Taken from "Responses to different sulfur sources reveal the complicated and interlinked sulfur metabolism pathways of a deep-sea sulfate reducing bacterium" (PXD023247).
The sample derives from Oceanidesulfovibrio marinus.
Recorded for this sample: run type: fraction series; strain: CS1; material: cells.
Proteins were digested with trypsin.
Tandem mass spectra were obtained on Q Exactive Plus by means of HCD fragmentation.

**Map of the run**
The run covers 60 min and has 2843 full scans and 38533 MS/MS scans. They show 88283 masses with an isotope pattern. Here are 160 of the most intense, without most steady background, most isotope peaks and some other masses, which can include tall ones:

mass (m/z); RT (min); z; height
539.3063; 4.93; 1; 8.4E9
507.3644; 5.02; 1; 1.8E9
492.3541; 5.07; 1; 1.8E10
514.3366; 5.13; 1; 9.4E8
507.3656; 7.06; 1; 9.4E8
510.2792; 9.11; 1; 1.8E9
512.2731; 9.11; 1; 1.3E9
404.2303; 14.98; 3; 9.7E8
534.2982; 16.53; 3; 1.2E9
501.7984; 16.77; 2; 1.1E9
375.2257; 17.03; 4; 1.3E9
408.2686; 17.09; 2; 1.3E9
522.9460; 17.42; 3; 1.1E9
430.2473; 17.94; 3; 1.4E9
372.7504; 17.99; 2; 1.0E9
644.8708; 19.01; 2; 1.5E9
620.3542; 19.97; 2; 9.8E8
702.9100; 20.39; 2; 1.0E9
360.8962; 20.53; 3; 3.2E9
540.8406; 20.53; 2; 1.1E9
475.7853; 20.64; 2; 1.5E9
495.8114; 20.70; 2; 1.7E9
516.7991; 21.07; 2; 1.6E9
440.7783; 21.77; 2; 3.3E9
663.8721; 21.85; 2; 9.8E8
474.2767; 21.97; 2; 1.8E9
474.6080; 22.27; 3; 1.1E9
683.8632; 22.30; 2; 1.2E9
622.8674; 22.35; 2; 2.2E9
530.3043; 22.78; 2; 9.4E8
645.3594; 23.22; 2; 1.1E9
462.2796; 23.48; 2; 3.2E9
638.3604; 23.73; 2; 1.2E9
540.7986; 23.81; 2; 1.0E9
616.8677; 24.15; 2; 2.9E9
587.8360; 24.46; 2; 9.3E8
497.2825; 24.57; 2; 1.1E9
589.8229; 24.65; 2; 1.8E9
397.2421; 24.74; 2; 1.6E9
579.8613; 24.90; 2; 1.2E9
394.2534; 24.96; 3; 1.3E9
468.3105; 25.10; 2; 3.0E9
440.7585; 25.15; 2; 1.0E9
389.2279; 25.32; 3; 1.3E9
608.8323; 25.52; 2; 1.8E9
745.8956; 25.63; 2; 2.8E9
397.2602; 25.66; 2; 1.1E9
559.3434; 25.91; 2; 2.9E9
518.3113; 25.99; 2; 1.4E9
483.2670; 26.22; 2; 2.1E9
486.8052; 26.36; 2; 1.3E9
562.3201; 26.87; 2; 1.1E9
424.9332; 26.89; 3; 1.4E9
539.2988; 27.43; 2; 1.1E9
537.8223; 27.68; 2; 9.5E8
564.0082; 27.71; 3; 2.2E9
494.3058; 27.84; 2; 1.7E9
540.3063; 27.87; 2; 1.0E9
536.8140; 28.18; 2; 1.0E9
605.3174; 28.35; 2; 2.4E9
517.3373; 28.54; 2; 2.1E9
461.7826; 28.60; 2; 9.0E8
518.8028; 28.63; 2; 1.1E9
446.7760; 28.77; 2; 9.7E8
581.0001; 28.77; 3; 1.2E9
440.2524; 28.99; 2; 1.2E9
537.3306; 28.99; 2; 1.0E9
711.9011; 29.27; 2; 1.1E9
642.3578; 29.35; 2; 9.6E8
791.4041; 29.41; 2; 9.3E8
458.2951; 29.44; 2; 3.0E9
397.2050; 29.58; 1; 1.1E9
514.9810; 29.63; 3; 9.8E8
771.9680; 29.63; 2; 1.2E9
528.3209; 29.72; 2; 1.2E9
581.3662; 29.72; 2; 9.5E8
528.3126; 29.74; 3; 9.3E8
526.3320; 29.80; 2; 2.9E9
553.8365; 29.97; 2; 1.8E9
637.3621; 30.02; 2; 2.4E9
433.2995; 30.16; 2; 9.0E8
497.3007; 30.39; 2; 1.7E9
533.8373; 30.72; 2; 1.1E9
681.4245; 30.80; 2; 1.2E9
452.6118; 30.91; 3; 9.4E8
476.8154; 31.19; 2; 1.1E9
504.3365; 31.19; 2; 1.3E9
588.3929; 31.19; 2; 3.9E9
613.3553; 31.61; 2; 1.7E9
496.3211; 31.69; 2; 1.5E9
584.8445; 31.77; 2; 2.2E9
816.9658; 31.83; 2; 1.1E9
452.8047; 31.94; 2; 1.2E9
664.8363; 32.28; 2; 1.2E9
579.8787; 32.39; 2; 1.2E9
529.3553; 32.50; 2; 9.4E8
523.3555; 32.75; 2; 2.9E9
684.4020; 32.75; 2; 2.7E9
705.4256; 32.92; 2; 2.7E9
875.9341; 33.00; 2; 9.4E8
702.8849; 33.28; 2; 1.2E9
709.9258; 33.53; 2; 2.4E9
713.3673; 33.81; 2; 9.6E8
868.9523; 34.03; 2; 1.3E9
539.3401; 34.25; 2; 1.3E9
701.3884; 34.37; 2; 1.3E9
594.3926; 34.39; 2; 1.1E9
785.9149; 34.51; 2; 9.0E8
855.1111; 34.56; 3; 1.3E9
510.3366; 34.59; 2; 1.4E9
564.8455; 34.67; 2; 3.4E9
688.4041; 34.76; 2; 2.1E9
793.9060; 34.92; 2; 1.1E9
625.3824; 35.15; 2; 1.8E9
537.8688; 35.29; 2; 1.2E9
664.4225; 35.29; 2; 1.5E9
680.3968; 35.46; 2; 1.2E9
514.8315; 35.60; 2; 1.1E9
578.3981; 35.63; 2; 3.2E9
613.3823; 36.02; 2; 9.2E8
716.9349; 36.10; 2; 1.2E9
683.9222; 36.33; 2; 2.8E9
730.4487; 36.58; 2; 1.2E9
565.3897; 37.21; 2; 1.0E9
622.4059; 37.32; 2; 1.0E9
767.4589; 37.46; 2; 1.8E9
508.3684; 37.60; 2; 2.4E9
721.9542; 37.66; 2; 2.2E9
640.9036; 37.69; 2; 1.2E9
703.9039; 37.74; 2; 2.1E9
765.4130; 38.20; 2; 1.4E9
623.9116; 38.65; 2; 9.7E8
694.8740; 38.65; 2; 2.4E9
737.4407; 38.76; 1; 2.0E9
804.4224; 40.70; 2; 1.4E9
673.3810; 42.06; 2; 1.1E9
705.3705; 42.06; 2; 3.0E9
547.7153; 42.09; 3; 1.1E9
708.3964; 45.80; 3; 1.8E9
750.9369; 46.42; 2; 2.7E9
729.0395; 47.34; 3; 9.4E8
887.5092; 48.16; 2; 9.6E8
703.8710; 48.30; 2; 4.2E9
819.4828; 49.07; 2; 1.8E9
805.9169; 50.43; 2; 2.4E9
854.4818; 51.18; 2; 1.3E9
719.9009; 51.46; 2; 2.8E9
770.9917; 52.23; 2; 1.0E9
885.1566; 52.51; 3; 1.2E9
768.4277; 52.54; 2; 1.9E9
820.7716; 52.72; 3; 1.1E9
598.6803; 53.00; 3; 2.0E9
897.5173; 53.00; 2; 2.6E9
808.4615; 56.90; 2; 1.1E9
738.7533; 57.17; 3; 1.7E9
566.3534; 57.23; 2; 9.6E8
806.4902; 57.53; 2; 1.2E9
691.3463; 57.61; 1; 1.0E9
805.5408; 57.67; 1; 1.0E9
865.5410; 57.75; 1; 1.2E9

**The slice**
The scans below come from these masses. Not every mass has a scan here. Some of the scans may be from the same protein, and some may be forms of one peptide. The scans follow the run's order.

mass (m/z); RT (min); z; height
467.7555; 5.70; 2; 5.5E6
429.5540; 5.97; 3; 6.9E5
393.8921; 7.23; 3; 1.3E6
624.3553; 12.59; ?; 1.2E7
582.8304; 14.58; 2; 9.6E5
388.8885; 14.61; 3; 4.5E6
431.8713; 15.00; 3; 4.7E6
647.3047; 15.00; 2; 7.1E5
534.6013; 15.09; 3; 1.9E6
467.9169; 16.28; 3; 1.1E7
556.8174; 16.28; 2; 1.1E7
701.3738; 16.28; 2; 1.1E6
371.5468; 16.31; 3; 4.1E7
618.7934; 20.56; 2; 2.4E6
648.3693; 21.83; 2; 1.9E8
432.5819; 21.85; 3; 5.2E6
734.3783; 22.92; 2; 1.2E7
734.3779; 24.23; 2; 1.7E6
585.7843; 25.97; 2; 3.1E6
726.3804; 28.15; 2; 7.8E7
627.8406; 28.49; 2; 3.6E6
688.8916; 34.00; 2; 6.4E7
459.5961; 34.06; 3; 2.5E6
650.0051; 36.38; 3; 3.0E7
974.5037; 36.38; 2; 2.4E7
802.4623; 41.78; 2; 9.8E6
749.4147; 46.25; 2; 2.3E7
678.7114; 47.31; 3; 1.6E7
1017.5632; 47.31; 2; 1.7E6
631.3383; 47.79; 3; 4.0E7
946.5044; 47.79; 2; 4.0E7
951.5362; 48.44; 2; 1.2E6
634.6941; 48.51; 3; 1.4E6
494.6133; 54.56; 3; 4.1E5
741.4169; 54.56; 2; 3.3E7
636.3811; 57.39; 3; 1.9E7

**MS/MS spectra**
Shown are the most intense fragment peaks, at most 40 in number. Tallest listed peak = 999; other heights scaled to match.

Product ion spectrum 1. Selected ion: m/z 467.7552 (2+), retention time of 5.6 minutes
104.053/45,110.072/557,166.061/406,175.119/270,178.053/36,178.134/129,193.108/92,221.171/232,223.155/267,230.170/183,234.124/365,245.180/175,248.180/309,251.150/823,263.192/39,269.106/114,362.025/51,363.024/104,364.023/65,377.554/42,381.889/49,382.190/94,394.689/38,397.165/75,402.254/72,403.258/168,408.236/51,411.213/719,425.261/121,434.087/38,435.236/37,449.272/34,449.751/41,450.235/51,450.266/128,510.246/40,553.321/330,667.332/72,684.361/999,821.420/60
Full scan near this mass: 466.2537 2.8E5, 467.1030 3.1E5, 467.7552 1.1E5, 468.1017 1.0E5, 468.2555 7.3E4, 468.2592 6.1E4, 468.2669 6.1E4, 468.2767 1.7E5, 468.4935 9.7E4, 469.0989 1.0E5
Fragment assignments:
- 175.119: y1 +R
- 425.261: y3 +HI
- 553.321: y4 +Q
- 684.361: y5 +M
- 821.420: y6 +H
- 411.213: y6²⁺
- 251.150: b2 +LH
- 382.190: b3 +M
- 510.246: b4 +Q
- 408.236: y3-NH3
- 667.332: y5-NH3
- 223.155: a2
- 269.106: int HM
- 397.165: int HMQ
- 104.053: imm M
- 110.072: imm H
Call: LHMQHIR
Est. probability: 0.98
Could also be: none close
From: Adenylyl-sulfate reductase subunit alpha (DQK91_00230, A0A6P1ZPA3)

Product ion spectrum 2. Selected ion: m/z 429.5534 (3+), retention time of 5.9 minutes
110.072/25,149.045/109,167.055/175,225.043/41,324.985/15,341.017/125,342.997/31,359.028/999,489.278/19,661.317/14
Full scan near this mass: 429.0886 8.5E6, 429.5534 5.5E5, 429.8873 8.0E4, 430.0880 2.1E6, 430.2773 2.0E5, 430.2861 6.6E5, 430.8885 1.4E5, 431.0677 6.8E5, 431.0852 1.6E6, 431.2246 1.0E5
Fragment assignments:
- 489.278: y5
- 661.317: b4
- 110.072: imm H
Call: [TMT6plex]-C[Carbamidomethyl]AAEHGVASR
Est. probability: 0.60
Could also be: none close
From: EAL domain-containing protein (E8L03_16205, A0ABX6NII4), if the peptide is right

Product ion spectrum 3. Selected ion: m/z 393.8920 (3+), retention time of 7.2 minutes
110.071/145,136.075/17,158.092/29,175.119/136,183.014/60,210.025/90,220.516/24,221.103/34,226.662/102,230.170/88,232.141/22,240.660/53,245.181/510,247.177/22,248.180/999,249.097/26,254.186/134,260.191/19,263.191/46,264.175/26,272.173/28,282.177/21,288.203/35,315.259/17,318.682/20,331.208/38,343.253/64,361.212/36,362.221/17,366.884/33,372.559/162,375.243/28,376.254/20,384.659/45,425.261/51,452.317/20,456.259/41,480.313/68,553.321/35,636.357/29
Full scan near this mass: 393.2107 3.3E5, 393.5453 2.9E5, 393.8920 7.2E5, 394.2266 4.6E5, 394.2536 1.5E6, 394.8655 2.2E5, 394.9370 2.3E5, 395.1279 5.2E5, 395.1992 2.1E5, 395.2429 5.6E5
Relative to scan 1, the neutral mass is about 245.16 Da heavier. The peaks in common include scan 1's y1, y3 and y4.
Fragment assignments:
- 175.119: y1 +R
- 288.203: y2 +I
- 425.261: y3 +H
- 553.321: y4 +Q
- 343.253: b1 +[TMT6plex]-L
- 480.313: b2 +H
- 240.660: b2²⁺
- 158.092: y1-NH3
- 636.357: y5-CH4SO
- 315.259: a1
- 452.317: a2
- 372.559: parent-CH4SO³⁺
- 110.071: imm H
- 230.170: intact tag
Call: [TMT6plex]-LHM[Oxidation]QHIR
Est. probability: 0.99
Could also be: none close
From: Adenylyl-sulfate reductase subunit alpha (DQK91_00230, A0A6P1ZPA3)

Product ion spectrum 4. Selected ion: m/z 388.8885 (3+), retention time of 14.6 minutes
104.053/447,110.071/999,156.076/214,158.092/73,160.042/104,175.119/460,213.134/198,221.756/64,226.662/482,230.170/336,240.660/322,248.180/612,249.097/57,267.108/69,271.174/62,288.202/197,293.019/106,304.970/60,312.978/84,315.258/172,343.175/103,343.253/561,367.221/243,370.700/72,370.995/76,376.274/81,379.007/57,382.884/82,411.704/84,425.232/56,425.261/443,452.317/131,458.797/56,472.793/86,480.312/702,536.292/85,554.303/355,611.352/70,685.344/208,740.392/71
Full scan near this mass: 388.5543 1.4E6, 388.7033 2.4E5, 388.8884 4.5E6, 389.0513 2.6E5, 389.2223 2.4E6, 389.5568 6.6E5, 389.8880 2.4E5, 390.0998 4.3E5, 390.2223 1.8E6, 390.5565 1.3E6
Relative to scan 1, the neutral mass is about 230.15 Da heavier. Recurring here: scan 1's y1 and y3. Moved by the same mass: scan 1's b4 to 740.392.
Fragment assignments:
- 175.119: y1 +R
- 288.202: y2 +I
- 425.261: y3 +H
- 213.134: y3²⁺
- 554.303: y4 +Q[Deamidated]
- 685.344: y5 +M
- 343.175: y5²⁺
- 411.704: y6²⁺ +H
- 343.253: b1 +[TMT6plex]-L
- 480.312: b2 +H
- 240.660: b2²⁺
- 611.352: b3 +M
- 740.392: b4 +Q[Deamidated]
- 370.700: b4²⁺
- 158.092: y1-NH3
- 271.174: y2-NH3
- 536.292: y4-H2O
- 315.258: a1
- 452.317: a2
- 382.884: parent-H2O³⁺
- 267.108: int Q[Deamidated]H
- 104.053: imm M
- 110.071: imm H
- 230.170: intact tag
Call: [TMT6plex]-LHMQ[Deamidated]HIR
Est. probability: 0.99
Could also be: none close
From: Adenylyl-sulfate reductase subunit alpha (DQK91_00230, A0A6P1ZPA3)

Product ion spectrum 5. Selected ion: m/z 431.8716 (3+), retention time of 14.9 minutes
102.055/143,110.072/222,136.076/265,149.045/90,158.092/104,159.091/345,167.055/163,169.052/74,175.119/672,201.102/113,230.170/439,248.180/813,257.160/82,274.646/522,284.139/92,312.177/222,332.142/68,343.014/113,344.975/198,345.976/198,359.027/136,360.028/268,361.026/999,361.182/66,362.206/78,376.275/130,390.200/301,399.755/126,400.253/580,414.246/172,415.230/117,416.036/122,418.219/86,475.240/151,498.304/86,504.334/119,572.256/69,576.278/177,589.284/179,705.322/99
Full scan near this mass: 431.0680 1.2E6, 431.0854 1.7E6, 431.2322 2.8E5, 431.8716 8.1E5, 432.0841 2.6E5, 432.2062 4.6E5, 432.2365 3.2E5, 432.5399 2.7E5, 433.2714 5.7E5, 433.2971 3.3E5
Fragment assignments:
- 175.119: y1 +R
- 312.177: y2 +H
- 475.240: y3 +Y
- 589.284: y4 +N
- 390.200: b1 +[TMT6plex]-C[Carbamidomethyl]
- 576.278: b2 +W
- 705.322: b3 +E
- 158.092: y1-NH3
- 572.256: y4-NH3
- 362.206: a1
- 102.055: imm E
- 110.072: imm H
- 136.076: imm Y
- 159.091: imm W
- 230.170: intact tag
Call: [TMT6plex]-C[Carbamidomethyl]WENYHR
Est. probability: 0.99
Could also be: none close
From: Adenylyl-sulfate reductase subunit alpha (DQK91_00230, A0A6P1ZPA3)

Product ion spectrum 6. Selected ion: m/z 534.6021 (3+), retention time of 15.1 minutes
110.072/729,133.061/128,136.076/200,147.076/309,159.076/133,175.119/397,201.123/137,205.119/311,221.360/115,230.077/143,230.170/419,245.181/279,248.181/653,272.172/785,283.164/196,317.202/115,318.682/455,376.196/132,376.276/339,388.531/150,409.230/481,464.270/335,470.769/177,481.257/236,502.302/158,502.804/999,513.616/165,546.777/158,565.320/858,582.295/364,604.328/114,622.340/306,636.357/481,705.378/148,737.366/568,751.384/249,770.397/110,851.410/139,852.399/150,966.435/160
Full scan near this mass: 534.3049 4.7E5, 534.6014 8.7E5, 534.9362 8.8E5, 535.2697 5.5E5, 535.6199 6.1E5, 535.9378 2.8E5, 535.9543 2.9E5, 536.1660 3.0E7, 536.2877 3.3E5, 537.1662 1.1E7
Fragment assignments: no assignments
Call: none found

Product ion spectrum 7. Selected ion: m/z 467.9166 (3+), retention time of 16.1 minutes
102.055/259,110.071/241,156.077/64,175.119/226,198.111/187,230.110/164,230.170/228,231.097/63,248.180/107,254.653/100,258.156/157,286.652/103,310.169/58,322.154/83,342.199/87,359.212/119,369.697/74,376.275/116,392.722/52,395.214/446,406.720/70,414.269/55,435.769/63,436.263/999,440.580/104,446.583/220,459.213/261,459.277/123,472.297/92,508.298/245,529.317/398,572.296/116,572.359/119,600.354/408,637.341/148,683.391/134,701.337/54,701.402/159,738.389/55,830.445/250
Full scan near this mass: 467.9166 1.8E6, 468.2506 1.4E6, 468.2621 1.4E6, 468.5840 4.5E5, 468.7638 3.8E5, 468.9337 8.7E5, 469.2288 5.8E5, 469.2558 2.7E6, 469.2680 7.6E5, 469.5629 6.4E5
Fragment assignments:
- 175.119: y1 +R
- 322.154: y2 +M[Oxidation]
- 459.213: y3 +H
- 230.110: y3²⁺
- 572.296: y4 +I
- 286.652: y4²⁺
- 701.337: y5 +E
- 359.212: b1 +[TMT6plex]-E
- 472.297: b2 +L
- 529.317: b3 +G
- 600.354: b4 +A
- 701.402: b5 +T
- 830.445: b6 +E
- 258.156: y2-CH4SO
- 395.214: y3-CH4SO
- 198.111: y3-CH4SO²⁺
- 508.298: y4-CH4SO
- 254.653: y4-CH4SO²⁺
- 637.341: y5-CH4SO
- 738.389: y6-CH4SO
- 683.391: b5-H2O
- 572.359: a4
- 446.583: parent-CH4SO³⁺
- 231.097: int TE
- 102.055: imm E
- 110.071: imm H
- 230.170: intact tag
Call: [TMT6plex]-ELGATEIHM[Oxidation]R
Est. probability: 0.99
Could also be: none close
From: Amidophosphoribosyltransferase (purF, A0A6P1ZEC1)

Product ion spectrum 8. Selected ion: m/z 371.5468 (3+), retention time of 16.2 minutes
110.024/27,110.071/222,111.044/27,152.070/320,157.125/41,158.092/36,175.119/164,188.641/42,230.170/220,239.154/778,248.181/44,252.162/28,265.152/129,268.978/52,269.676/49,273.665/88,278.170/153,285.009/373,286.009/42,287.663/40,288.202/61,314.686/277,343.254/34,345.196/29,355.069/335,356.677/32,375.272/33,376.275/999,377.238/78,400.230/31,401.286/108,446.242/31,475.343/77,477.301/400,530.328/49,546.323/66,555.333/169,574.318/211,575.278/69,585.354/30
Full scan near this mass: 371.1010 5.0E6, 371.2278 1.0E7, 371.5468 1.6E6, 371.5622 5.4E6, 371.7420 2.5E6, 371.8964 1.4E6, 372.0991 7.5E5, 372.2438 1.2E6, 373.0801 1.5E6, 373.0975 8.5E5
Fragment assignments:
- 175.119: y1 +R
- 288.202: y2 +L
- 401.286: y3 +L
- 269.676: y4²⁺ +H
- 345.196: b1 +[TMT6plex]-D
- 446.242: b2 +T
- 356.677: b4²⁺ +EH
- 158.092: y1-NH3
- 110.071: imm H
- 230.170: intact tag
Call: [TMT6plex]-DTEHLLR
Est. probability: 0.90
Could also be: none close
From: EAL domain-containing protein (E8L03_16205, A0ABX6NII4)

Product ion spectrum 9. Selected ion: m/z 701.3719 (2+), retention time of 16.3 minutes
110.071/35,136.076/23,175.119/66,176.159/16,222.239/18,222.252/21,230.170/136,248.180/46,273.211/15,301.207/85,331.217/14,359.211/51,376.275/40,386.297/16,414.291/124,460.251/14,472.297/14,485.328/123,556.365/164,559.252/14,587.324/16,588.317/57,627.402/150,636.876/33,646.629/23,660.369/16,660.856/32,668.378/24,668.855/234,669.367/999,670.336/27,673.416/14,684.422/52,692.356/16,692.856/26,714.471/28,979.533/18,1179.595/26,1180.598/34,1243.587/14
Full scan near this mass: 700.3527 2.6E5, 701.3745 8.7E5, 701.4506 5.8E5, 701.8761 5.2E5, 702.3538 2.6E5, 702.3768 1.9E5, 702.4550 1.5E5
The same neutral mass as scan 7, at another charge and at about the same time. Shared peaks include that scan's b1, b2 and y1.
Fragment assignments:
- 175.119: y1 +R
- 359.211: b1 +[TMT6plex]-E
- 472.297: b2 +L
- 979.533: y9-CH4SO
- 331.217: a1
- 692.356: parent-H2O²⁺
- 692.856: parent-NH3²⁺
- 110.071: imm H
- 230.170: intact tag
Call: [TMT6plex]-ELGATEIHM[Oxidation]R
Est. probability: 0.90
Could also be: none close
From: Amidophosphoribosyltransferase (purF, A0A6P1ZEC1)

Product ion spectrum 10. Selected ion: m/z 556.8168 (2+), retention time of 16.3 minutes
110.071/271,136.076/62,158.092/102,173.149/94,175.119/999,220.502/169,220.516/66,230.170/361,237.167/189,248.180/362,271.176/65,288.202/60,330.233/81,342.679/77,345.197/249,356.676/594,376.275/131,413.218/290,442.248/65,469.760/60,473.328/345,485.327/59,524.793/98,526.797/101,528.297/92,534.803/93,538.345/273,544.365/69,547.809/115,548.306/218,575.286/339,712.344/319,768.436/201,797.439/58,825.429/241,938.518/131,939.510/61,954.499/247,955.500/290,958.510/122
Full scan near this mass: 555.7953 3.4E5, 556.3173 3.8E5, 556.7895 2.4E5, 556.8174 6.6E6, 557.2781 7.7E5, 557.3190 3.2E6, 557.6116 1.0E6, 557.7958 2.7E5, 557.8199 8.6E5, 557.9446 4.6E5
Same neutral mass as scan 8, in a different charge state and at about the same time. Shared peaks include that scan's b1, b4²⁺, y1 and y2.
Fragment assignments:
- 175.119: y1 +R
- 288.202: y2 +L
- 538.345: y4 +HL
- 768.436: y6 +TE
- 345.197: b1 +[TMT6plex]-D
- 575.286: b3 +TE
- 712.344: b4 +H
- 356.676: b4²⁺
- 825.429: b5 +L
- 413.218: b5²⁺
- 938.518: b6 +L
- 469.760: b6²⁺
- 158.092: y1-NH3
- 271.176: y2-NH3
- 797.439: a5
- 547.809: parent-H2O²⁺
- 548.306: parent-NH3²⁺
- 110.071: imm H
- 230.170: intact tag
Call: [TMT6plex]-DTEHLLR
Est. probability: 0.98
Could also be: none close
From: EAL domain-containing protein (E8L03_16205, A0ABX6NII4)

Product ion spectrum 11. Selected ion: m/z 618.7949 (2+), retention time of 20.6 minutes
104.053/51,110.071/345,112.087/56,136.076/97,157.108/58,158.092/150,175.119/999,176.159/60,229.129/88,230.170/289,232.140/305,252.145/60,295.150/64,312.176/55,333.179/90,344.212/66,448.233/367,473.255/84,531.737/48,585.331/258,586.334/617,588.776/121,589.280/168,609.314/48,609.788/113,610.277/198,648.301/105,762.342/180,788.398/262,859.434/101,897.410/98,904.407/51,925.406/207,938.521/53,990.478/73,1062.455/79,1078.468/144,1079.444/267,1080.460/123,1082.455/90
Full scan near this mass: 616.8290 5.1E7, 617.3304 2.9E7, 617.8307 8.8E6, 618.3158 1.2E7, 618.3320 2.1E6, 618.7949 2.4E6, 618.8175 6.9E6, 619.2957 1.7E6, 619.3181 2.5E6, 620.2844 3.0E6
Relative to scan 5, the neutral mass is about 57.02 Da lighter. Shared peaks include scan 5's y1, y2 and y4. Shifted by that mass: scan 5's b1 to 333.179, b3 to 648.301.
Fragment assignments:
- 175.119: y1 +R
- 312.176: y2 +H
- 589.280: y4 +NY
- 904.407: y6 +WE
- 333.179: b1 +[TMT6plex]-C
- 648.301: b3 +WE
- 762.342: b4 +N
- 925.406: b5 +Y
- 1062.455: b6 +H
- 531.737: b6²⁺
- 157.108: y1-H2O
- 158.092: y1-NH3
- 897.410: a5
- 609.788: parent-H2O²⁺
- 610.277: parent-NH3²⁺
- 110.071: imm H
- 112.087: imm R-NH3
- 136.076: imm Y
- 230.170: intact tag
Call: [TMT6plex]-CWENYHR
Est. probability: 0.95
Could also be: none close
From: Adenylyl-sulfate reductase subunit alpha (DQK91_00230, A0A6P1ZPA3)

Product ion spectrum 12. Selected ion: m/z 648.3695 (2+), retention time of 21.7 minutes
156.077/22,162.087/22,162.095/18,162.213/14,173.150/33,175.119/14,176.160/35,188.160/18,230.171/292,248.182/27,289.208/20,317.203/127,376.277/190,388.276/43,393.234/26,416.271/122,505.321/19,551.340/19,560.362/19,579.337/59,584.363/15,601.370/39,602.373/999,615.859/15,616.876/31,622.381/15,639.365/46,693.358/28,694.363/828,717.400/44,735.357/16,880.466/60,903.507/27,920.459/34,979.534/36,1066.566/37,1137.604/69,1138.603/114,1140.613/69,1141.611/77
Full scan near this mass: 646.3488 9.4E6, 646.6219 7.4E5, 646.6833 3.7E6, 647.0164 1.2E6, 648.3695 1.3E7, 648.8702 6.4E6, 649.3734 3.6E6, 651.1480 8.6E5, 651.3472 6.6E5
Fragment assignments:
- 376.277: y1 +K[TMT6plex]
- 505.321: y2 +E
- 602.373: y3 +P
- 717.400: y4 +D
- 880.466: y5 +Y
- 979.534: y6 +V
- 317.203: b1 +[TMT6plex]-S
- 416.271: b2 +V
- 579.337: b3 +Y
- 694.363: b4 +D
- 920.459: b6 +PE
- 584.363: y3-H2O
- 289.208: a1
- 388.276: a2
- 551.340: a3
- 639.365: parent-H2O²⁺
- 230.171: intact tag
Call: [TMT6plex]-SVYDPEK[TMT6plex]
Est. probability: 0.99
Could also be: none close
From: Adenylyl-sulfate reductase subunit alpha (DQK91_00230, A0A6P1ZPA3)

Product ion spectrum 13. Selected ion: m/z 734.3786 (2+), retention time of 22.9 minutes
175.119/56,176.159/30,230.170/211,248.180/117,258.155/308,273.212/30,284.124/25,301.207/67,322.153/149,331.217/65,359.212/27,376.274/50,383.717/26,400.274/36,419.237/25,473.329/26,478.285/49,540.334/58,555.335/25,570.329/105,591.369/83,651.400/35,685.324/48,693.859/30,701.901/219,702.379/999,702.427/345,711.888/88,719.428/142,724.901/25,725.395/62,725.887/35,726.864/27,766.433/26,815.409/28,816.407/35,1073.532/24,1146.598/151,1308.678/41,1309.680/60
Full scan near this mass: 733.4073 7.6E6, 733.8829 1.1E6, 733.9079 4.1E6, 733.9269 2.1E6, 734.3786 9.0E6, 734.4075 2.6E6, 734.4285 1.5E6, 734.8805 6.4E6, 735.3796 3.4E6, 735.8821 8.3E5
Fragment assignments:
- 175.119: y1 +R
- 322.153: y2 +M[Oxidation]
- 331.217: b1 +[TMT6plex]-T
- 478.285: b2 +F
- 591.369: b3 +I
- 719.428: b4 +Q
- 1146.598: b8
- 258.155: y2-CH4SO
- 685.324: y6-CH4SO
- 1073.532: y9-CH4SO
- 702.379: parent-CH4SO²⁺
- 230.170: intact tag
Call: [TMT6plex]-TFIQPSQDM[Oxidation]R
Est. probability: 0.99
Could also be: none close
From: Amidophosphoribosyltransferase (purF, A0A6P1ZEC1)

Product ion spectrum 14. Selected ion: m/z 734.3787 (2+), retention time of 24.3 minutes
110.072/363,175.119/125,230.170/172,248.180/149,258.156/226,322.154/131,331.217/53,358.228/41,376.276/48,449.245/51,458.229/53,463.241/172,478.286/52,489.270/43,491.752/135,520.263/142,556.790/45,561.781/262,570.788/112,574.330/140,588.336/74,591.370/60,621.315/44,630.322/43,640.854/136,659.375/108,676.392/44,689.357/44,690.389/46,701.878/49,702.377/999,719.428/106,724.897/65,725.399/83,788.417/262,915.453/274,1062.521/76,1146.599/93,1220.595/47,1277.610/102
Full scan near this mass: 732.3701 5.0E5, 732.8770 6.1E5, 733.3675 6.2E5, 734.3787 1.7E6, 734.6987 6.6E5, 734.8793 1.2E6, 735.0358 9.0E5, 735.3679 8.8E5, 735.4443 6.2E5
The same precursor as scan 13. Shared peaks include scan 13's b1, b2, b3, b4, b8, y1 and y2.
Fragment assignments:
- 175.119: y1 +R
- 322.154: y2 +M[Oxidation]
- 331.217: b1 +[TMT6plex]-T
- 478.286: b2 +F
- 591.370: b3 +I
- 719.428: b4 +Q
- 1146.599: b8
- 258.156: y2-CH4SO
- 702.377: parent-CH4SO²⁺
- 230.170: intact tag
Call: [TMT6plex]-TFIQPSQDM[Oxidation]R
Est. probability: 0.90
Could also be: none close
From: Amidophosphoribosyltransferase (purF, A0A6P1ZEC1)
Further peaks fit a co-eluting peptide: [TMT6plex]-QMVAEHGGTFPEDVQTAR, charge 3, m/z 734.70; its peaks: b2 489.270, y5 574.330, b3 588.336, b4 659.375, y6 689.357, b5 788.417, y8 915.453, y9 1062.521, y11 1220.595, y12 1277.610

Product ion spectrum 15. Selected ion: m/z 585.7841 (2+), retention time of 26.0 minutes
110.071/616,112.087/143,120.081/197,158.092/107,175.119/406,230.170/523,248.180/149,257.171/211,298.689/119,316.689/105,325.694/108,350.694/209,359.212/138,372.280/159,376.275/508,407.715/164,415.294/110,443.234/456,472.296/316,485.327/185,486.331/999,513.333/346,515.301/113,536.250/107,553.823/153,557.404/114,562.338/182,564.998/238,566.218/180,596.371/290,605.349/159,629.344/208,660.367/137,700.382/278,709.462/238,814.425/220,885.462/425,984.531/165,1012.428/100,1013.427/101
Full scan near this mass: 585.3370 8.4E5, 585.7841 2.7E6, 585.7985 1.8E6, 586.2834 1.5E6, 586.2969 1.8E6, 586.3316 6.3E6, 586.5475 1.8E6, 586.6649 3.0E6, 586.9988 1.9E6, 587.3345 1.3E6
Fragment assignments: no assignments
Call: no reliable match

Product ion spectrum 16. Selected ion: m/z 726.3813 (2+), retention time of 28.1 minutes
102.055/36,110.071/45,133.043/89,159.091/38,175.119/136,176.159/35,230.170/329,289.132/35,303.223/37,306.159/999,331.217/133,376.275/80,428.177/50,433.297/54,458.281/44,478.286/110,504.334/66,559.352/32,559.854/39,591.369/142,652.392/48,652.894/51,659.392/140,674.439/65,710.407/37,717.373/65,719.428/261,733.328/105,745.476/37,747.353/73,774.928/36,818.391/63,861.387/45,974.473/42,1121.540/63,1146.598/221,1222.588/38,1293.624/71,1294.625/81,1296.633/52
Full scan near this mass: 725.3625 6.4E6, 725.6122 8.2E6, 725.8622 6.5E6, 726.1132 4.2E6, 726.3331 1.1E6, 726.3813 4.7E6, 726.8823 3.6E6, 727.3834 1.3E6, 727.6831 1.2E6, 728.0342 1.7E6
Compared with scan 13, the neutral mass is about 15.99 Da lighter. Recurring here: scan 13's b1, b2, b3, b4, b8 and y1. Moved by the same mass: that scan's y2 to 306.159.
Fragment assignments:
- 175.119: y1 +R
- 306.159: y2 +M
- 733.328: y6
- 861.387: y7 +Q
- 974.473: y8 +I
- 1121.540: y9 +F
- 331.217: b1 +[TMT6plex]-T
- 478.286: b2 +F
- 591.369: b3 +I
- 719.428: b4 +Q
- 1146.598: b8
- 289.132: y2-NH3
- 303.223: a1
- 717.373: parent-H2O²⁺
- 428.177: int PSQD
- 230.170: intact tag
Call: [TMT6plex]-TFIQPSQDMR
Est. probability: 0.99
Could also be: none close
From: Amidophosphoribosyltransferase (purF, A0A6P1ZEC1)

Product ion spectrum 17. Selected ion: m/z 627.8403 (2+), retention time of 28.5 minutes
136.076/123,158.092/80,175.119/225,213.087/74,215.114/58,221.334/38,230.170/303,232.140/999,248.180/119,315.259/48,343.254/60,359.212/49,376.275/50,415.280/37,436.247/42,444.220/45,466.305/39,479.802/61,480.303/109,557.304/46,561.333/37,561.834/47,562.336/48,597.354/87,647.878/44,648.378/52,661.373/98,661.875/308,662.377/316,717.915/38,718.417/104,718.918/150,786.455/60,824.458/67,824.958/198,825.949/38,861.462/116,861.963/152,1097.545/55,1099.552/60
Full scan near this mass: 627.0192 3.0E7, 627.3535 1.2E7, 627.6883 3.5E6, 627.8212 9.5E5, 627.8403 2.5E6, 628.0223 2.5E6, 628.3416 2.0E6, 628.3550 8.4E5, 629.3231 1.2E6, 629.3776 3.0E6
Fragment assignments:
- 175.119: y1 +R
- 359.212: b1 +[TMT6plex]-E
- 786.455: b6
- 158.092: y1-NH3
- 136.076: imm Y
- 230.170: intact tag
Call: [TMT6plex]-EALATAYMR
Est. probability: 0.90
Could also be: none close
From: TetR/AcrR family transcriptional regulator (E8L03_10475, A0ABX6NH03)

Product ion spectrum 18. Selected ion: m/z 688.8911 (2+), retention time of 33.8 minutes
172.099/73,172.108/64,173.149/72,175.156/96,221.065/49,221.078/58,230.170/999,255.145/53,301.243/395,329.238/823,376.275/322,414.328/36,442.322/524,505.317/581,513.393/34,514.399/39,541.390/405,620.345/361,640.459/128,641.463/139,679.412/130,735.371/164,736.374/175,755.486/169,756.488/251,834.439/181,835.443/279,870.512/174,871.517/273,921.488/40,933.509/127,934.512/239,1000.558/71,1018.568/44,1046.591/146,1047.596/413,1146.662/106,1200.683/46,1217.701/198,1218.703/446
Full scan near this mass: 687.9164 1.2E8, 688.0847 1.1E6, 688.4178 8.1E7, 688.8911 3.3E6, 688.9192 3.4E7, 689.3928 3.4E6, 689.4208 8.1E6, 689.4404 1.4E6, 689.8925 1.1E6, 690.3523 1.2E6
Fragment assignments:
- 921.488: b6
- 255.145: y2-NH3
- 230.170: intact tag
Call: [TMT6plex]-SYQLAELAPR
Est. probability: 0.60
Could also be: none close
From: Amidophosphoribosyltransferase (purF, A0A6P1ZEC1), if the peptide is right
Further peaks fit a co-eluting peptide: [TMT6plex]-VLVVDDEK[TMT6plex], charge 2, m/z 687.92; its peaks: y1 376.275, b2 442.322, y2 505.317, b3 541.390, y3 620.345, b4 640.459, y4 735.371, b5 755.486, y5 834.439, b6 870.512, y6 933.509, y7 1046.591

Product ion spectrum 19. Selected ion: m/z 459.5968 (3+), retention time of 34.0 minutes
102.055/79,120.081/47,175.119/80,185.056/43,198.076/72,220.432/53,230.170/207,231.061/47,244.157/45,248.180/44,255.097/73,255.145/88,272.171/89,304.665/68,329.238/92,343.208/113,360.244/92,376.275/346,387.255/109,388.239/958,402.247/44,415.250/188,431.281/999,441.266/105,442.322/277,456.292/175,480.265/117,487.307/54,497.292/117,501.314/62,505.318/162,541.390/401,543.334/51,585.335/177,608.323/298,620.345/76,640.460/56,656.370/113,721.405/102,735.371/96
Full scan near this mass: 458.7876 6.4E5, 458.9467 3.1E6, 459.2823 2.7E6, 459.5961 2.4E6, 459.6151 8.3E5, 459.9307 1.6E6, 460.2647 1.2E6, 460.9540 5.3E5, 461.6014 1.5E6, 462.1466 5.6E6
Fragment assignments:
- 175.119: y1 +R
- 272.171: y2 +P
- 343.208: y3 +A
- 456.292: y4 +L
- 585.335: y5 +E
- 656.370: y6 +A
- 480.265: b2 +[TMT6plex]-SY
- 608.323: b3 +Q
- 721.405: b4 +L
- 255.145: y2-NH3
- 102.055: imm E
- 230.170: intact tag
Call: [TMT6plex]-SYQLAELAPR
Est. probability: 0.99
Could also be: none close
From: Amidophosphoribosyltransferase (purF, A0A6P1ZEC1)
Further peaks fit a co-eluting peptide: [TMT6plex]-VLVVDDEK[TMT6plex], charge 3, m/z 458.95; its peaks: y1 376.275, b2 442.322, y2 505.318, b3 541.390, y3 620.345, b4 640.460, y4 735.371

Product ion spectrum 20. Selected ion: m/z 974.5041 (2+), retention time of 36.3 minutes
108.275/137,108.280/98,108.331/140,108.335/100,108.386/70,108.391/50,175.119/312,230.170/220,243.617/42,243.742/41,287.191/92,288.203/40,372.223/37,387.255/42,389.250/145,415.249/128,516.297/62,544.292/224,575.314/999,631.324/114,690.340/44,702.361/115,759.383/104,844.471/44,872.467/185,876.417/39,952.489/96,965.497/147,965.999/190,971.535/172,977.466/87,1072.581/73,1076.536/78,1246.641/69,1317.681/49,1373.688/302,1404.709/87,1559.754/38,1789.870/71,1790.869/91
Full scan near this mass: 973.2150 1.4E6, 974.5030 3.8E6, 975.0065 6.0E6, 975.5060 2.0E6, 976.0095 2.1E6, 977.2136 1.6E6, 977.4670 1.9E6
Fragment assignments:
- 175.119: y1 +R
- 288.203: y2 +I
- 389.250: y3 +T
- 575.314: y5 +GE
- 690.340: y6 +D
- 876.417: y7 +W
- 977.466: y8 +T
- 1076.536: y9 +V
- 1246.641: y11 +GI
- 1317.681: y12 +A
- 1404.709: y13 +S
- 287.191: b1 +[TMT6plex]-G
- 415.249: b2 +Q
- 544.292: b3 +E
- 631.324: b4 +S
- 702.361: b5 +A
- 759.383: b6 +G
- 872.467: b7 +I
- 971.535: b8 +V
- 1072.581: b9 +T
- 1373.688: b11 +WD
- 1559.754: b13 +GE
- 372.223: y3-NH3
- 387.255: a2
- 516.297: a3
- 844.471: a7
- 965.497: parent-H2O²⁺
- 230.170: intact tag
- 965.999: parent-H2O²⁺ iso1
Call: [TMT6plex]-GQESAGIVTWDGETIR
Est. probability: 0.99
Could also be: none close
From: Amidophosphoribosyltransferase (purF, A0A6P1ZEC1)

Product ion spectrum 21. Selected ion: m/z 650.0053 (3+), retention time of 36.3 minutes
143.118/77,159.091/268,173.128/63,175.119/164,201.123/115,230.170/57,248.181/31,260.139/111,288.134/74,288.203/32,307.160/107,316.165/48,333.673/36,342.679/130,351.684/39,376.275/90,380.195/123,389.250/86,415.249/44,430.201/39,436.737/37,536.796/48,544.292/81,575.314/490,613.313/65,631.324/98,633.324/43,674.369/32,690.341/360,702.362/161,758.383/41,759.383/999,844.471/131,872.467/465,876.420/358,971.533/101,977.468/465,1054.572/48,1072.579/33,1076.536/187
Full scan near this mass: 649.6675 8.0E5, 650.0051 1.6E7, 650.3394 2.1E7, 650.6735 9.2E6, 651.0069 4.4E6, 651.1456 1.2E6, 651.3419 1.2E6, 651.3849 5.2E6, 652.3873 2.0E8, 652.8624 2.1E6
The same neutral mass as scan 20, in a different charge state and at about the same time. Recurring here: scan 20's y1, y2, y3, y5, y6, y7, y8 and y9.
Fragment assignments:
- 175.119: y1 +R
- 288.203: y2 +I
- 389.250: y3 +T
- 575.314: y5 +GE
- 690.341: y6 +D
- 876.420: y7 +W
- 977.468: y8 +T
- 1076.536: y9 +V
- 415.249: b2 +[TMT6plex]-GQ
- 544.292: b3 +E
- 631.324: b4 +S
- 702.362: b5 +A
- 759.383: b6 +G
- 872.467: b7 +I
- 971.533: b8 +V
- 1072.579: b9 +T
- 430.201: y7-NH3²⁺
- 613.313: b4-H2O
- 1054.572: b9-H2O
- 674.369: a5
- 844.471: a7
- 173.128: int VT-CO
- 201.123: int VT
- 260.139: int TW-CO
- 288.134: int TW
- 159.091: imm W
- 230.170: intact tag
Call: [TMT6plex]-GQESAGIVTWDGETIR
Est. probability: 0.99
Could also be: none close
From: Amidophosphoribosyltransferase (purF, A0A6P1ZEC1)

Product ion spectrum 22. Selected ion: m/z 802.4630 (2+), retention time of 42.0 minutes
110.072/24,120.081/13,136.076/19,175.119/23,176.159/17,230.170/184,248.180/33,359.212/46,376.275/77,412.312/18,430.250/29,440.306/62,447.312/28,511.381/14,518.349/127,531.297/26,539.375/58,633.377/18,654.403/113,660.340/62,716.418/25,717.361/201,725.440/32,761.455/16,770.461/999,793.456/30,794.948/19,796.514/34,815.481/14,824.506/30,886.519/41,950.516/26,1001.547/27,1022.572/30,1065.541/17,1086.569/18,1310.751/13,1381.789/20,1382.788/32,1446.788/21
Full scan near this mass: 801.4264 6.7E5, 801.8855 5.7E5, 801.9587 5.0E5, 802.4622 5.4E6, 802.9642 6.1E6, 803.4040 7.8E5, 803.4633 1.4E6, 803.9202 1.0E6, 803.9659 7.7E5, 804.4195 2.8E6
Fragment assignments: no assignments
Call: unknown

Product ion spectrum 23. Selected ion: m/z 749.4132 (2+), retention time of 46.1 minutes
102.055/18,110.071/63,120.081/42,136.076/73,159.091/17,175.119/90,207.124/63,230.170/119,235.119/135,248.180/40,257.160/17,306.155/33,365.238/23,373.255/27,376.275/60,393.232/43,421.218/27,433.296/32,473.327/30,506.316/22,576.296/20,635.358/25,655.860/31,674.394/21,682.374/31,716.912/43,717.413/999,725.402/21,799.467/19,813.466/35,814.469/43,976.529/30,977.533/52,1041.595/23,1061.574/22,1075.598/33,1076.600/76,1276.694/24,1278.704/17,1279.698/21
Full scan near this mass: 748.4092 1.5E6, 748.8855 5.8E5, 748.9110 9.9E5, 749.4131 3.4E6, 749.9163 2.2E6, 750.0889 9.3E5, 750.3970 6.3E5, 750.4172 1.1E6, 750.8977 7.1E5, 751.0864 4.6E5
Fragment assignments:
- 175.119: y1 +R
- 373.255: y3 +VV
- 393.232: b1 +[TMT6plex]-Y
- 506.316: b2 +L
- 635.358: b3 +E
- 257.160: y2-NH3
- 799.467: y7-CH4SO
- 1041.595: y9-CH4SO
- 1061.574: b7-CH4SO
- 365.238: a1
- 717.413: parent-CH4SO²⁺
- 102.055: imm E
- 136.076: imm Y
- 230.170: intact tag
Call: [TMT6plex]-YLEM[Oxidation]LTEVVR
Est. probability: 0.90
Could also be: none close
From: TetR/AcrR family transcriptional regulator (E8L03_10475, A0ABX6NH03)

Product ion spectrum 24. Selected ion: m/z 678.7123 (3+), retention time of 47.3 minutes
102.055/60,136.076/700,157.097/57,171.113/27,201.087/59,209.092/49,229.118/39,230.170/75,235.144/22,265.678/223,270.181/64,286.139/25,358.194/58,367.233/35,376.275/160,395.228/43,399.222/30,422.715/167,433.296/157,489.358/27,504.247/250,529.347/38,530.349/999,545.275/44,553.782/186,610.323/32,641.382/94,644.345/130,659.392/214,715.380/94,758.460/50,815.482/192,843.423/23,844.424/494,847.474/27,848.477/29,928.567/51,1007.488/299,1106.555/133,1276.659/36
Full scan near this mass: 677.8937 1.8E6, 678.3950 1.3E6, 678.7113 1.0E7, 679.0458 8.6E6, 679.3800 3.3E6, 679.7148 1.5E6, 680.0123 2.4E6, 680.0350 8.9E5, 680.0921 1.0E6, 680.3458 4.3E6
Fragment assignments:
- 376.275: y1 +K[TMT6plex]
- 433.296: y2 +G
- 530.349: y3 +P
- 265.678: y3²⁺
- 659.392: y4 +E
- 758.460: y5 +V
- 815.482: y6 +G
- 928.567: y7 +L
- 545.275: b3 +[TMT6plex]-DEA
- 644.345: b4 +V
- 715.380: b5 +A
- 844.424: b6 +E
- 1007.488: b7 +Y
- 1106.555: b8 +V
- 1276.659: b10 +LG
- 641.382: y4-H2O
- 157.097: int GV
- 171.113: int AV
- 201.087: int EA
- 229.118: int VE
- 270.181: int VLG
- 286.139: int GVE
- 399.222: int LGVE
- 102.055: imm E
- 136.076: imm Y
- 230.170: intact tag
Call: [TMT6plex]-DEAVAEYVLGVEPGK[TMT6plex]
Est. probability: 0.99
Could also be: none close
From: RNase adapter RapZ (rapZ, A0ABX6NBR5)

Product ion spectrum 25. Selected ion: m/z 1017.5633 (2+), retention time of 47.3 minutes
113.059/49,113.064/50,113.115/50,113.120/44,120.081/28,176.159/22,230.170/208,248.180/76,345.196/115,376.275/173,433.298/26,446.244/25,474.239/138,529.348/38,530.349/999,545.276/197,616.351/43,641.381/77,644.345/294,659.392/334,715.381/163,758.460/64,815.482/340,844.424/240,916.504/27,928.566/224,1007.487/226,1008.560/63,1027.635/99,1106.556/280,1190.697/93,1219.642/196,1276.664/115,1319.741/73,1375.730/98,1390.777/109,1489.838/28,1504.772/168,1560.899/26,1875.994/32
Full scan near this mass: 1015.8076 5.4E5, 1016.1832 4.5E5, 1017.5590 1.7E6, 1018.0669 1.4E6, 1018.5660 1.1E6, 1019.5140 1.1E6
Same neutral mass as scan 24, at another charge and at about the same time. The peaks in common include that scan's b10, y1, y2, y3, y4, y5, y6 and y7.
Fragment assignments:
- 376.275: y1 +K[TMT6plex]
- 433.298: y2 +G
- 530.349: y3 +P
- 659.392: y4 +E
- 758.460: y5 +V
- 815.482: y6 +G
- 928.566: y7 +L
- 1027.635: y8 +V
- 1190.697: y9 +Y
- 1319.741: y10 +E
- 1390.777: y11 +A
- 1489.838: y12 +V
- 345.196: b1 +[TMT6plex]-D
- 474.239: b2 +E
- 545.276: b3 +A
- 644.345: b4 +V
- 715.381: b5 +A
- 844.424: b6 +E
- 1007.487: b7 +Y
- 1106.556: b8 +V
- 1219.642: b9 +L
- 1276.664: b10 +G
- 1375.730: b11 +V
- 1504.772: b12 +E
- 641.381: y4-H2O
- 446.244: a2
- 616.351: a4
- 1008.560: parent-H2O²⁺
- 230.170: intact tag
Call: [TMT6plex]-DEAVAEYVLGVEPGK[TMT6plex]
Est. probability: 0.99
Could also be: none close
From: RNase adapter RapZ (rapZ, A0ABX6NBR5)

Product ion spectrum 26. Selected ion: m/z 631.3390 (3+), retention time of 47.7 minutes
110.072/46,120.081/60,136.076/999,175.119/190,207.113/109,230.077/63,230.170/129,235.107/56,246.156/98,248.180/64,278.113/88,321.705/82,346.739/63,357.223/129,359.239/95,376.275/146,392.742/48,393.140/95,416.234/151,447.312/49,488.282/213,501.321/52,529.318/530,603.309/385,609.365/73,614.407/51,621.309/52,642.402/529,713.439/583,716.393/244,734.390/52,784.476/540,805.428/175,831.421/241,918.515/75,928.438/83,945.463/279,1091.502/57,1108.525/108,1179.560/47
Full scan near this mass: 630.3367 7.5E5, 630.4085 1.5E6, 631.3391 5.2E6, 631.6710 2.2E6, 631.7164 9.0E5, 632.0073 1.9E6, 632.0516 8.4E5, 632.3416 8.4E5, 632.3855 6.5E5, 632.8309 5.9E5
Fragment assignments:
- 175.119: y1 +R
- 246.156: y2 +A
- 359.239: y3 +I
- 488.282: y4 +E
- 603.309: y5 +D
- 716.393: y6 +I
- 831.421: y7 +D
- 945.463: y8 +N
- 1108.525: y9 +Y
- 1179.560: y10 +A
- 416.234: b2 +[TMT6plex]-GE
- 529.318: b3 +L
- 642.402: b4 +I
- 713.439: b5 +A
- 784.476: b6 +A
- 928.438: y8-NH3
- 1091.502: y9-NH3
- 501.321: a3
- 614.407: a4
- 207.113: int AY-CO
- 230.077: int ND
- 235.107: int AY
- 278.113: int YN
- 393.140: int YND
- 136.076: imm Y
- 230.170: intact tag
Call: [TMT6plex]-GELIAAYNDIDEIAR
Est. probability: 0.99
Could also be: none close
From: Amidophosphoribosyltransferase (purF, A0A6P1ZEC1)

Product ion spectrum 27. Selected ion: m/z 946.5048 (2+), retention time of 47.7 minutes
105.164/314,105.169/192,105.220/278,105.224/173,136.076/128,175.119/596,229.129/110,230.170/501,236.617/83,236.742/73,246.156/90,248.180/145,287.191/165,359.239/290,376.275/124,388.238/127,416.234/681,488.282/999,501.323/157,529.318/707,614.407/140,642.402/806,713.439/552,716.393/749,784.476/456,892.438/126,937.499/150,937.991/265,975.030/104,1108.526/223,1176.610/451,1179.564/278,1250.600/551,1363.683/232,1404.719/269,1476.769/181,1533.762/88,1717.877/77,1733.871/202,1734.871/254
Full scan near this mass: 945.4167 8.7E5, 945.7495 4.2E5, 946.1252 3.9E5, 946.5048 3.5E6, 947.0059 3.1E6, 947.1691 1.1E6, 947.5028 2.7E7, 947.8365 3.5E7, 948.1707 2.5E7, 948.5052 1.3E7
Same neutral mass as scan 26, at another charge and at about the same time. Recurring here: that scan's b6, y1, y2, y3, y4, y6, y9 and y10.
Fragment assignments:
- 175.119: y1 +R
- 246.156: y2 +A
- 359.239: y3 +I
- 488.282: y4 +E
- 716.393: y6 +ID
- 1108.526: y9 +YND
- 1179.564: y10 +A
- 1250.600: y11 +A
- 1363.683: y12 +I
- 1476.769: y13 +L
- 287.191: b1 +[TMT6plex]-G
- 416.234: b2 +E
- 529.318: b3 +L
- 642.402: b4 +I
- 713.439: b5 +A
- 784.476: b6 +A
- 1176.610: b9 +YND
- 1404.719: b11 +ID
- 1533.762: b12 +E
- 1717.877: b14 +IA
- 229.129: y2-NH3
- 388.238: a2
- 501.323: a3
- 614.407: a4
- 937.499: parent-H2O²⁺
- 937.991: parent-NH3²⁺
- 136.076: imm Y
- 230.170: intact tag
Call: [TMT6plex]-GELIAAYNDIDEIAR
Est. probability: 0.99
Could also be: none close
From: Amidophosphoribosyltransferase (purF, A0A6P1ZEC1)

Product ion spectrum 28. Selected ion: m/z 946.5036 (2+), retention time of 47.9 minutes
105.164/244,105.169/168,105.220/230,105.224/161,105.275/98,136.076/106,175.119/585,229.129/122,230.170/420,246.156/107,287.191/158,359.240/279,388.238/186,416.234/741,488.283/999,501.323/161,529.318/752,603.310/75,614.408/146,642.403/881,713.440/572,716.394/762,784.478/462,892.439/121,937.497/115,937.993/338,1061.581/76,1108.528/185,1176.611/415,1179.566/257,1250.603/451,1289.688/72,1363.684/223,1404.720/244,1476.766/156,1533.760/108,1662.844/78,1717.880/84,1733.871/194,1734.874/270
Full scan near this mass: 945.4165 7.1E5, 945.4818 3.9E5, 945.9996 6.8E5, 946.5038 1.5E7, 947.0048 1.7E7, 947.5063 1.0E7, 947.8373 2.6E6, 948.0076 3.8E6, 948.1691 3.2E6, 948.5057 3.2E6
The same precursor as scan 27 and at about the same time. Shared peaks include that scan's y3, y4, y6, y9, y10, y11, y12 and y13.
Fragment assignments:
- 175.119: y1 +R
- 246.156: y2 +A
- 359.240: y3 +I
- 488.283: y4 +E
- 603.310: y5 +D
- 716.394: y6 +I
- 1108.528: y9 +YND
- 1179.566: y10 +A
- 1250.603: y11 +A
- 1363.684: y12 +I
- 1476.766: y13 +L
- 287.191: b1 +[TMT6plex]-G
- 416.234: b2 +E
- 529.318: b3 +L
- 642.403: b4 +I
- 713.440: b5 +A
- 784.478: b6 +A
- 1061.581: b8 +YN
- 1176.611: b9 +D
- 1289.688: b10 +I
- 1404.720: b11 +D
- 1533.760: b12 +E
- 1717.880: b14 +IA
- 229.129: y2-NH3
- 388.238: a2
- 501.323: a3
- 614.408: a4
- 937.497: parent-H2O²⁺
- 937.993: parent-NH3²⁺
- 136.076: imm Y
- 230.170: intact tag
Call: [TMT6plex]-GELIAAYNDIDEIAR
Est. probability: 0.99
Could also be: none close
From: Amidophosphoribosyltransferase (purF, A0A6P1ZEC1)

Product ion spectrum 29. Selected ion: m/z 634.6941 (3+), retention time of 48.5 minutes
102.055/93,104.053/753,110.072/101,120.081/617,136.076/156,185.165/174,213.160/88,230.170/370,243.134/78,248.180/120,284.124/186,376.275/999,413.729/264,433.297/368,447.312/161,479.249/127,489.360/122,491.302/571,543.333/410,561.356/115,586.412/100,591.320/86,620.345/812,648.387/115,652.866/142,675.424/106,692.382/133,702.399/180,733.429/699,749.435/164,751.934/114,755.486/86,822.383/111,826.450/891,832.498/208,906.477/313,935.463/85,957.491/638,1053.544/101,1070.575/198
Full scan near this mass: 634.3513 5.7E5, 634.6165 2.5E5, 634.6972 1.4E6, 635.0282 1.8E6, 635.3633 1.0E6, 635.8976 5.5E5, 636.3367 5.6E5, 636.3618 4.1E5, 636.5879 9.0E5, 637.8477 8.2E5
Fragment assignments:
- 376.275: y1 +K[TMT6plex]
- 491.302: y2 +D
- 620.345: y3 +E
- 733.429: y4 +I
- 832.498: y5 +V
- 543.333: b3 +[TMT6plex]-AIE
- 826.450: b6 +PGE
- 957.491: b7 +M
- 1070.575: b8 +L
- 185.165: int LV-CO
- 213.160: int LV
- 243.134: int IE
- 284.124: int EPG
- 102.055: imm E
- 104.053: imm M
- 230.170: intact tag
Call: [TMT6plex]-AIEPGEMLVIEDK[TMT6plex]
Est. probability: 0.99
Could also be: none close
From: Amidophosphoribosyltransferase (purF, A0A6P1ZEC1)

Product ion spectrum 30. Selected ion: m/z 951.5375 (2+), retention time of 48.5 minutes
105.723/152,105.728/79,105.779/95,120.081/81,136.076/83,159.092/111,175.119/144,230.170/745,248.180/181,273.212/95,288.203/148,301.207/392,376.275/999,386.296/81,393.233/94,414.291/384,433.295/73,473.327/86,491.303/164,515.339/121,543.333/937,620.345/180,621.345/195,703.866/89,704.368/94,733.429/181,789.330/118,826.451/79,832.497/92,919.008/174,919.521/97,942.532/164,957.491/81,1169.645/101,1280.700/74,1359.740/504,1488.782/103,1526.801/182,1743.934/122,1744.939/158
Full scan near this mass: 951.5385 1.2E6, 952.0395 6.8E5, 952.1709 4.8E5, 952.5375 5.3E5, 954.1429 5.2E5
Same neutral mass as scan 29, at another charge and at about the same time. Recurring here: that scan's b3, b6, b7, y1, y2, y3, y4 and y5.
Fragment assignments:
- 376.275: y1 +K[TMT6plex]
- 491.303: y2 +D
- 620.345: y3 +E
- 733.429: y4 +I
- 832.497: y5 +V
- 1359.740: y10
- 1488.782: y11 +E
- 301.207: b1 +[TMT6plex]-A
- 414.291: b2 +I
- 543.333: b3 +E
- 826.451: b6 +PGE
- 957.491: b7 +M
- 1169.645: b9 +LV
- 1526.801: b12 +IED
- 273.212: a1
- 386.296: a2
- 515.339: a3
- 942.532: parent-H2O²⁺
- 230.170: intact tag
Call: [TMT6plex]-AIEPGEMLVIEDK[TMT6plex]
Est. probability: 0.99
Could also be: none close
From: Amidophosphoribosyltransferase (purF, A0A6P1ZEC1)

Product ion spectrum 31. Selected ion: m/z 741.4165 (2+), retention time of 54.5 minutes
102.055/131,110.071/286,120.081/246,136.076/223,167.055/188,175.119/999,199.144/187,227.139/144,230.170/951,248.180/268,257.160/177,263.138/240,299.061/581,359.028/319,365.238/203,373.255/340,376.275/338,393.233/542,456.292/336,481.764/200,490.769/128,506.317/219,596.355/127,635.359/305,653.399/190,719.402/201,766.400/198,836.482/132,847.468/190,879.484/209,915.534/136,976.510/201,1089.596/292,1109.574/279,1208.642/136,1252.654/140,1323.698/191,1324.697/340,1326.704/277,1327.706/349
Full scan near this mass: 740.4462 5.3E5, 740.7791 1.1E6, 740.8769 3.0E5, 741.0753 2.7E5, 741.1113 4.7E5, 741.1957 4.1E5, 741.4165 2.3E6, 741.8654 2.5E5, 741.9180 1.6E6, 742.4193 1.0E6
Against scan 23, the neutral mass is about 15.99 Da lighter. The peaks in common include scan 23's b1, b2, b3, y1 and y3.
Fragment assignments:
- 175.119: y1 +R
- 373.255: y3 +VV
- 847.468: y7
- 976.510: y8 +E
- 1089.596: y9 +L
- 393.233: b1 +[TMT6plex]-Y
- 506.317: b2 +L
- 635.359: b3 +E
- 766.400: b4 +M
- 879.484: b5 +L
- 1109.574: b7 +TE
- 1208.642: b8 +V
- 257.160: y2-NH3
- 365.238: a1
- 199.144: int VV
- 102.055: imm E
- 136.076: imm Y
- 230.170: intact tag
Call: [TMT6plex]-YLEMLTEVVR
Est. probability: 0.99
Could also be: none close
From: TetR/AcrR family transcriptional regulator (E8L03_10475, A0ABX6NH03)

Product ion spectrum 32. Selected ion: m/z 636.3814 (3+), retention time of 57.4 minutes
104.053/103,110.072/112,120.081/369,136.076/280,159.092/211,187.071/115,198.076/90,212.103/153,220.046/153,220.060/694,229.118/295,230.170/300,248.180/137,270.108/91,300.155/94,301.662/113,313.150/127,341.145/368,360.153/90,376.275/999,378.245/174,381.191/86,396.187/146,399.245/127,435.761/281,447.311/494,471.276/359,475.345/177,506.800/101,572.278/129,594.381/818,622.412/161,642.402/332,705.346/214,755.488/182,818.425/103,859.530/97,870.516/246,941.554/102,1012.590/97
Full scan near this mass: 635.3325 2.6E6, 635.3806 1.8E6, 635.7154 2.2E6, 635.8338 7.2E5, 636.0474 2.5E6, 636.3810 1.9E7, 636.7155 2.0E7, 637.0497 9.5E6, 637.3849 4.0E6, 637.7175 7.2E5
Fragment assignments:
- 376.275: y1 +K[TMT6plex]
- 447.311: y2 +A
- 594.381: y3 +F
- 642.402: b4
- 755.488: b5 +L
- 870.516: b6 +D
- 941.554: b7 +A
- 1012.590: b8 +A
- 300.155: int LDA
- 120.081: imm F
- 230.170: intact tag
Call: [TMT6plex]-VEAILDAASTLFAK[TMT6plex]
Est. probability: 0.99
Could also be: none close
From: TetR/AcrR family transcriptional regulator (E8L03_10475, A0ABX6NH03)

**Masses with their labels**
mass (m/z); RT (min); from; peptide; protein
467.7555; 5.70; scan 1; LHMQHIR; Adenylyl-sulfate reductase subunit alpha (A0A6P1ZPA3)
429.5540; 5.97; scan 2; [TMT6plex]-C[Carbamidomethyl]AAEHGVASR (uncertain); EAL domain-containing protein (A0ABX6NII4), if the peptide is right
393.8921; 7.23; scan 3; [TMT6plex]-LHM[Oxidation]QHIR; Adenylyl-sulfate reductase subunit alpha (A0A6P1ZPA3)
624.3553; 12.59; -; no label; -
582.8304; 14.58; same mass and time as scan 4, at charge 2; [TMT6plex]-LHMQ[Deamidated]HIR; Adenylyl-sulfate reductase subunit alpha (A0A6P1ZPA3)
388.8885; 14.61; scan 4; [TMT6plex]-LHMQ[Deamidated]HIR; Adenylyl-sulfate reductase subunit alpha (A0A6P1ZPA3)
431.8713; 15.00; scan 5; [TMT6plex]-C[Carbamidomethyl]WENYHR; Adenylyl-sulfate reductase subunit alpha (A0A6P1ZPA3)
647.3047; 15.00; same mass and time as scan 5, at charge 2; [TMT6plex]-C[Carbamidomethyl]WENYHR; Adenylyl-sulfate reductase subunit alpha (A0A6P1ZPA3)
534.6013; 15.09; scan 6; no label; -
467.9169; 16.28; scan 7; [TMT6plex]-ELGATEIHM[Oxidation]R; purF
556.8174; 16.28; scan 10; [TMT6plex]-DTEHLLR; EAL domain-containing protein (A0ABX6NII4)
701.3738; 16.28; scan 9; [TMT6plex]-ELGATEIHM[Oxidation]R; purF
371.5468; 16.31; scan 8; [TMT6plex]-DTEHLLR; EAL domain-containing protein (A0ABX6NII4)
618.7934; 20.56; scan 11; [TMT6plex]-CWENYHR; Adenylyl-sulfate reductase subunit alpha (A0A6P1ZPA3)
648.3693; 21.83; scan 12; [TMT6plex]-SVYDPEK[TMT6plex]; Adenylyl-sulfate reductase subunit alpha (A0A6P1ZPA3)
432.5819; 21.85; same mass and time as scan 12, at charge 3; [TMT6plex]-SVYDPEK[TMT6plex]; Adenylyl-sulfate reductase subunit alpha (A0A6P1ZPA3)
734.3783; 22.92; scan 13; [TMT6plex]-TFIQPSQDM[Oxidation]R; purF
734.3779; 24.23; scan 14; [TMT6plex]-TFIQPSQDM[Oxidation]R; purF
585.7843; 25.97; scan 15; no label; -
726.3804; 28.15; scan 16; [TMT6plex]-TFIQPSQDMR; purF
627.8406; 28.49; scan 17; [TMT6plex]-EALATAYMR; TetR/AcrR family transcriptional regulator (A0ABX6NH03)
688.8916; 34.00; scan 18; [TMT6plex]-SYQLAELAPR (uncertain); purF, if the peptide is right
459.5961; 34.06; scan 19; [TMT6plex]-SYQLAELAPR; purF
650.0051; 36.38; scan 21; [TMT6plex]-GQESAGIVTWDGETIR; purF
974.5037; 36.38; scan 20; [TMT6plex]-GQESAGIVTWDGETIR; purF
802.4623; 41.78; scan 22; no label; -
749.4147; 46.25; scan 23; [TMT6plex]-YLEM[Oxidation]LTEVVR; TetR/AcrR family transcriptional regulator (A0ABX6NH03)
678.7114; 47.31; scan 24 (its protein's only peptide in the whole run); [TMT6plex]-DEAVAEYVLGVEPGK[TMT6plex]; rapZ (rests on one peptide)
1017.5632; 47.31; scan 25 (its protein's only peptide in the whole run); [TMT6plex]-DEAVAEYVLGVEPGK[TMT6plex]; rapZ (rests on one peptide)
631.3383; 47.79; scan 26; [TMT6plex]-GELIAAYNDIDEIAR; purF
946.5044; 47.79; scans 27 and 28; [TMT6plex]-GELIAAYNDIDEIAR; purF
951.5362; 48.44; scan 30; [TMT6plex]-AIEPGEMLVIEDK[TMT6plex]; purF
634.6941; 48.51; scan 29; [TMT6plex]-AIEPGEMLVIEDK[TMT6plex]; purF
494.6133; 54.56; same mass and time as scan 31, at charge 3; [TMT6plex]-YLEMLTEVVR; TetR/AcrR family transcriptional regulator (A0ABX6NH03)
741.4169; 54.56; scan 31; [TMT6plex]-YLEMLTEVVR; TetR/AcrR family transcriptional regulator (A0ABX6NH03)
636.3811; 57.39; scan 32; [TMT6plex]-VEAILDAASTLFAK[TMT6plex]; TetR/AcrR family transcriptional regulator (A0ABX6NH03)

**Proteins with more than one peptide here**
- Scans 1, 3, 4, 5, 11 and 12: 3 peptides of Adenylyl-sulfate reductase subunit alpha (DQK91_00230, A0A6P1ZPA3). These scans cover residues 594-600, 606-612 and 642-648 of its 664 residues.
- Scans 7, 9, 13, 14, 16, 19, 20, 21, 26, 27, 28, 29 and 30: 6 peptides of Amidophosphoribosyltransferase (purF, A0A6P1ZEC1). These scans cover residues 32-47, 214-226, 230-239, 318-327, 369-378 and 398-412 of its 467 residues. Scan 18 may belong here too.
- Scans 17, 23, 31 and 32: 3 peptides of TetR/AcrR family transcriptional regulator (E8L03_10475, A0ABX6NH03). These scans cover residues 12-25, 134-143 and 190-198 of its 208 residues.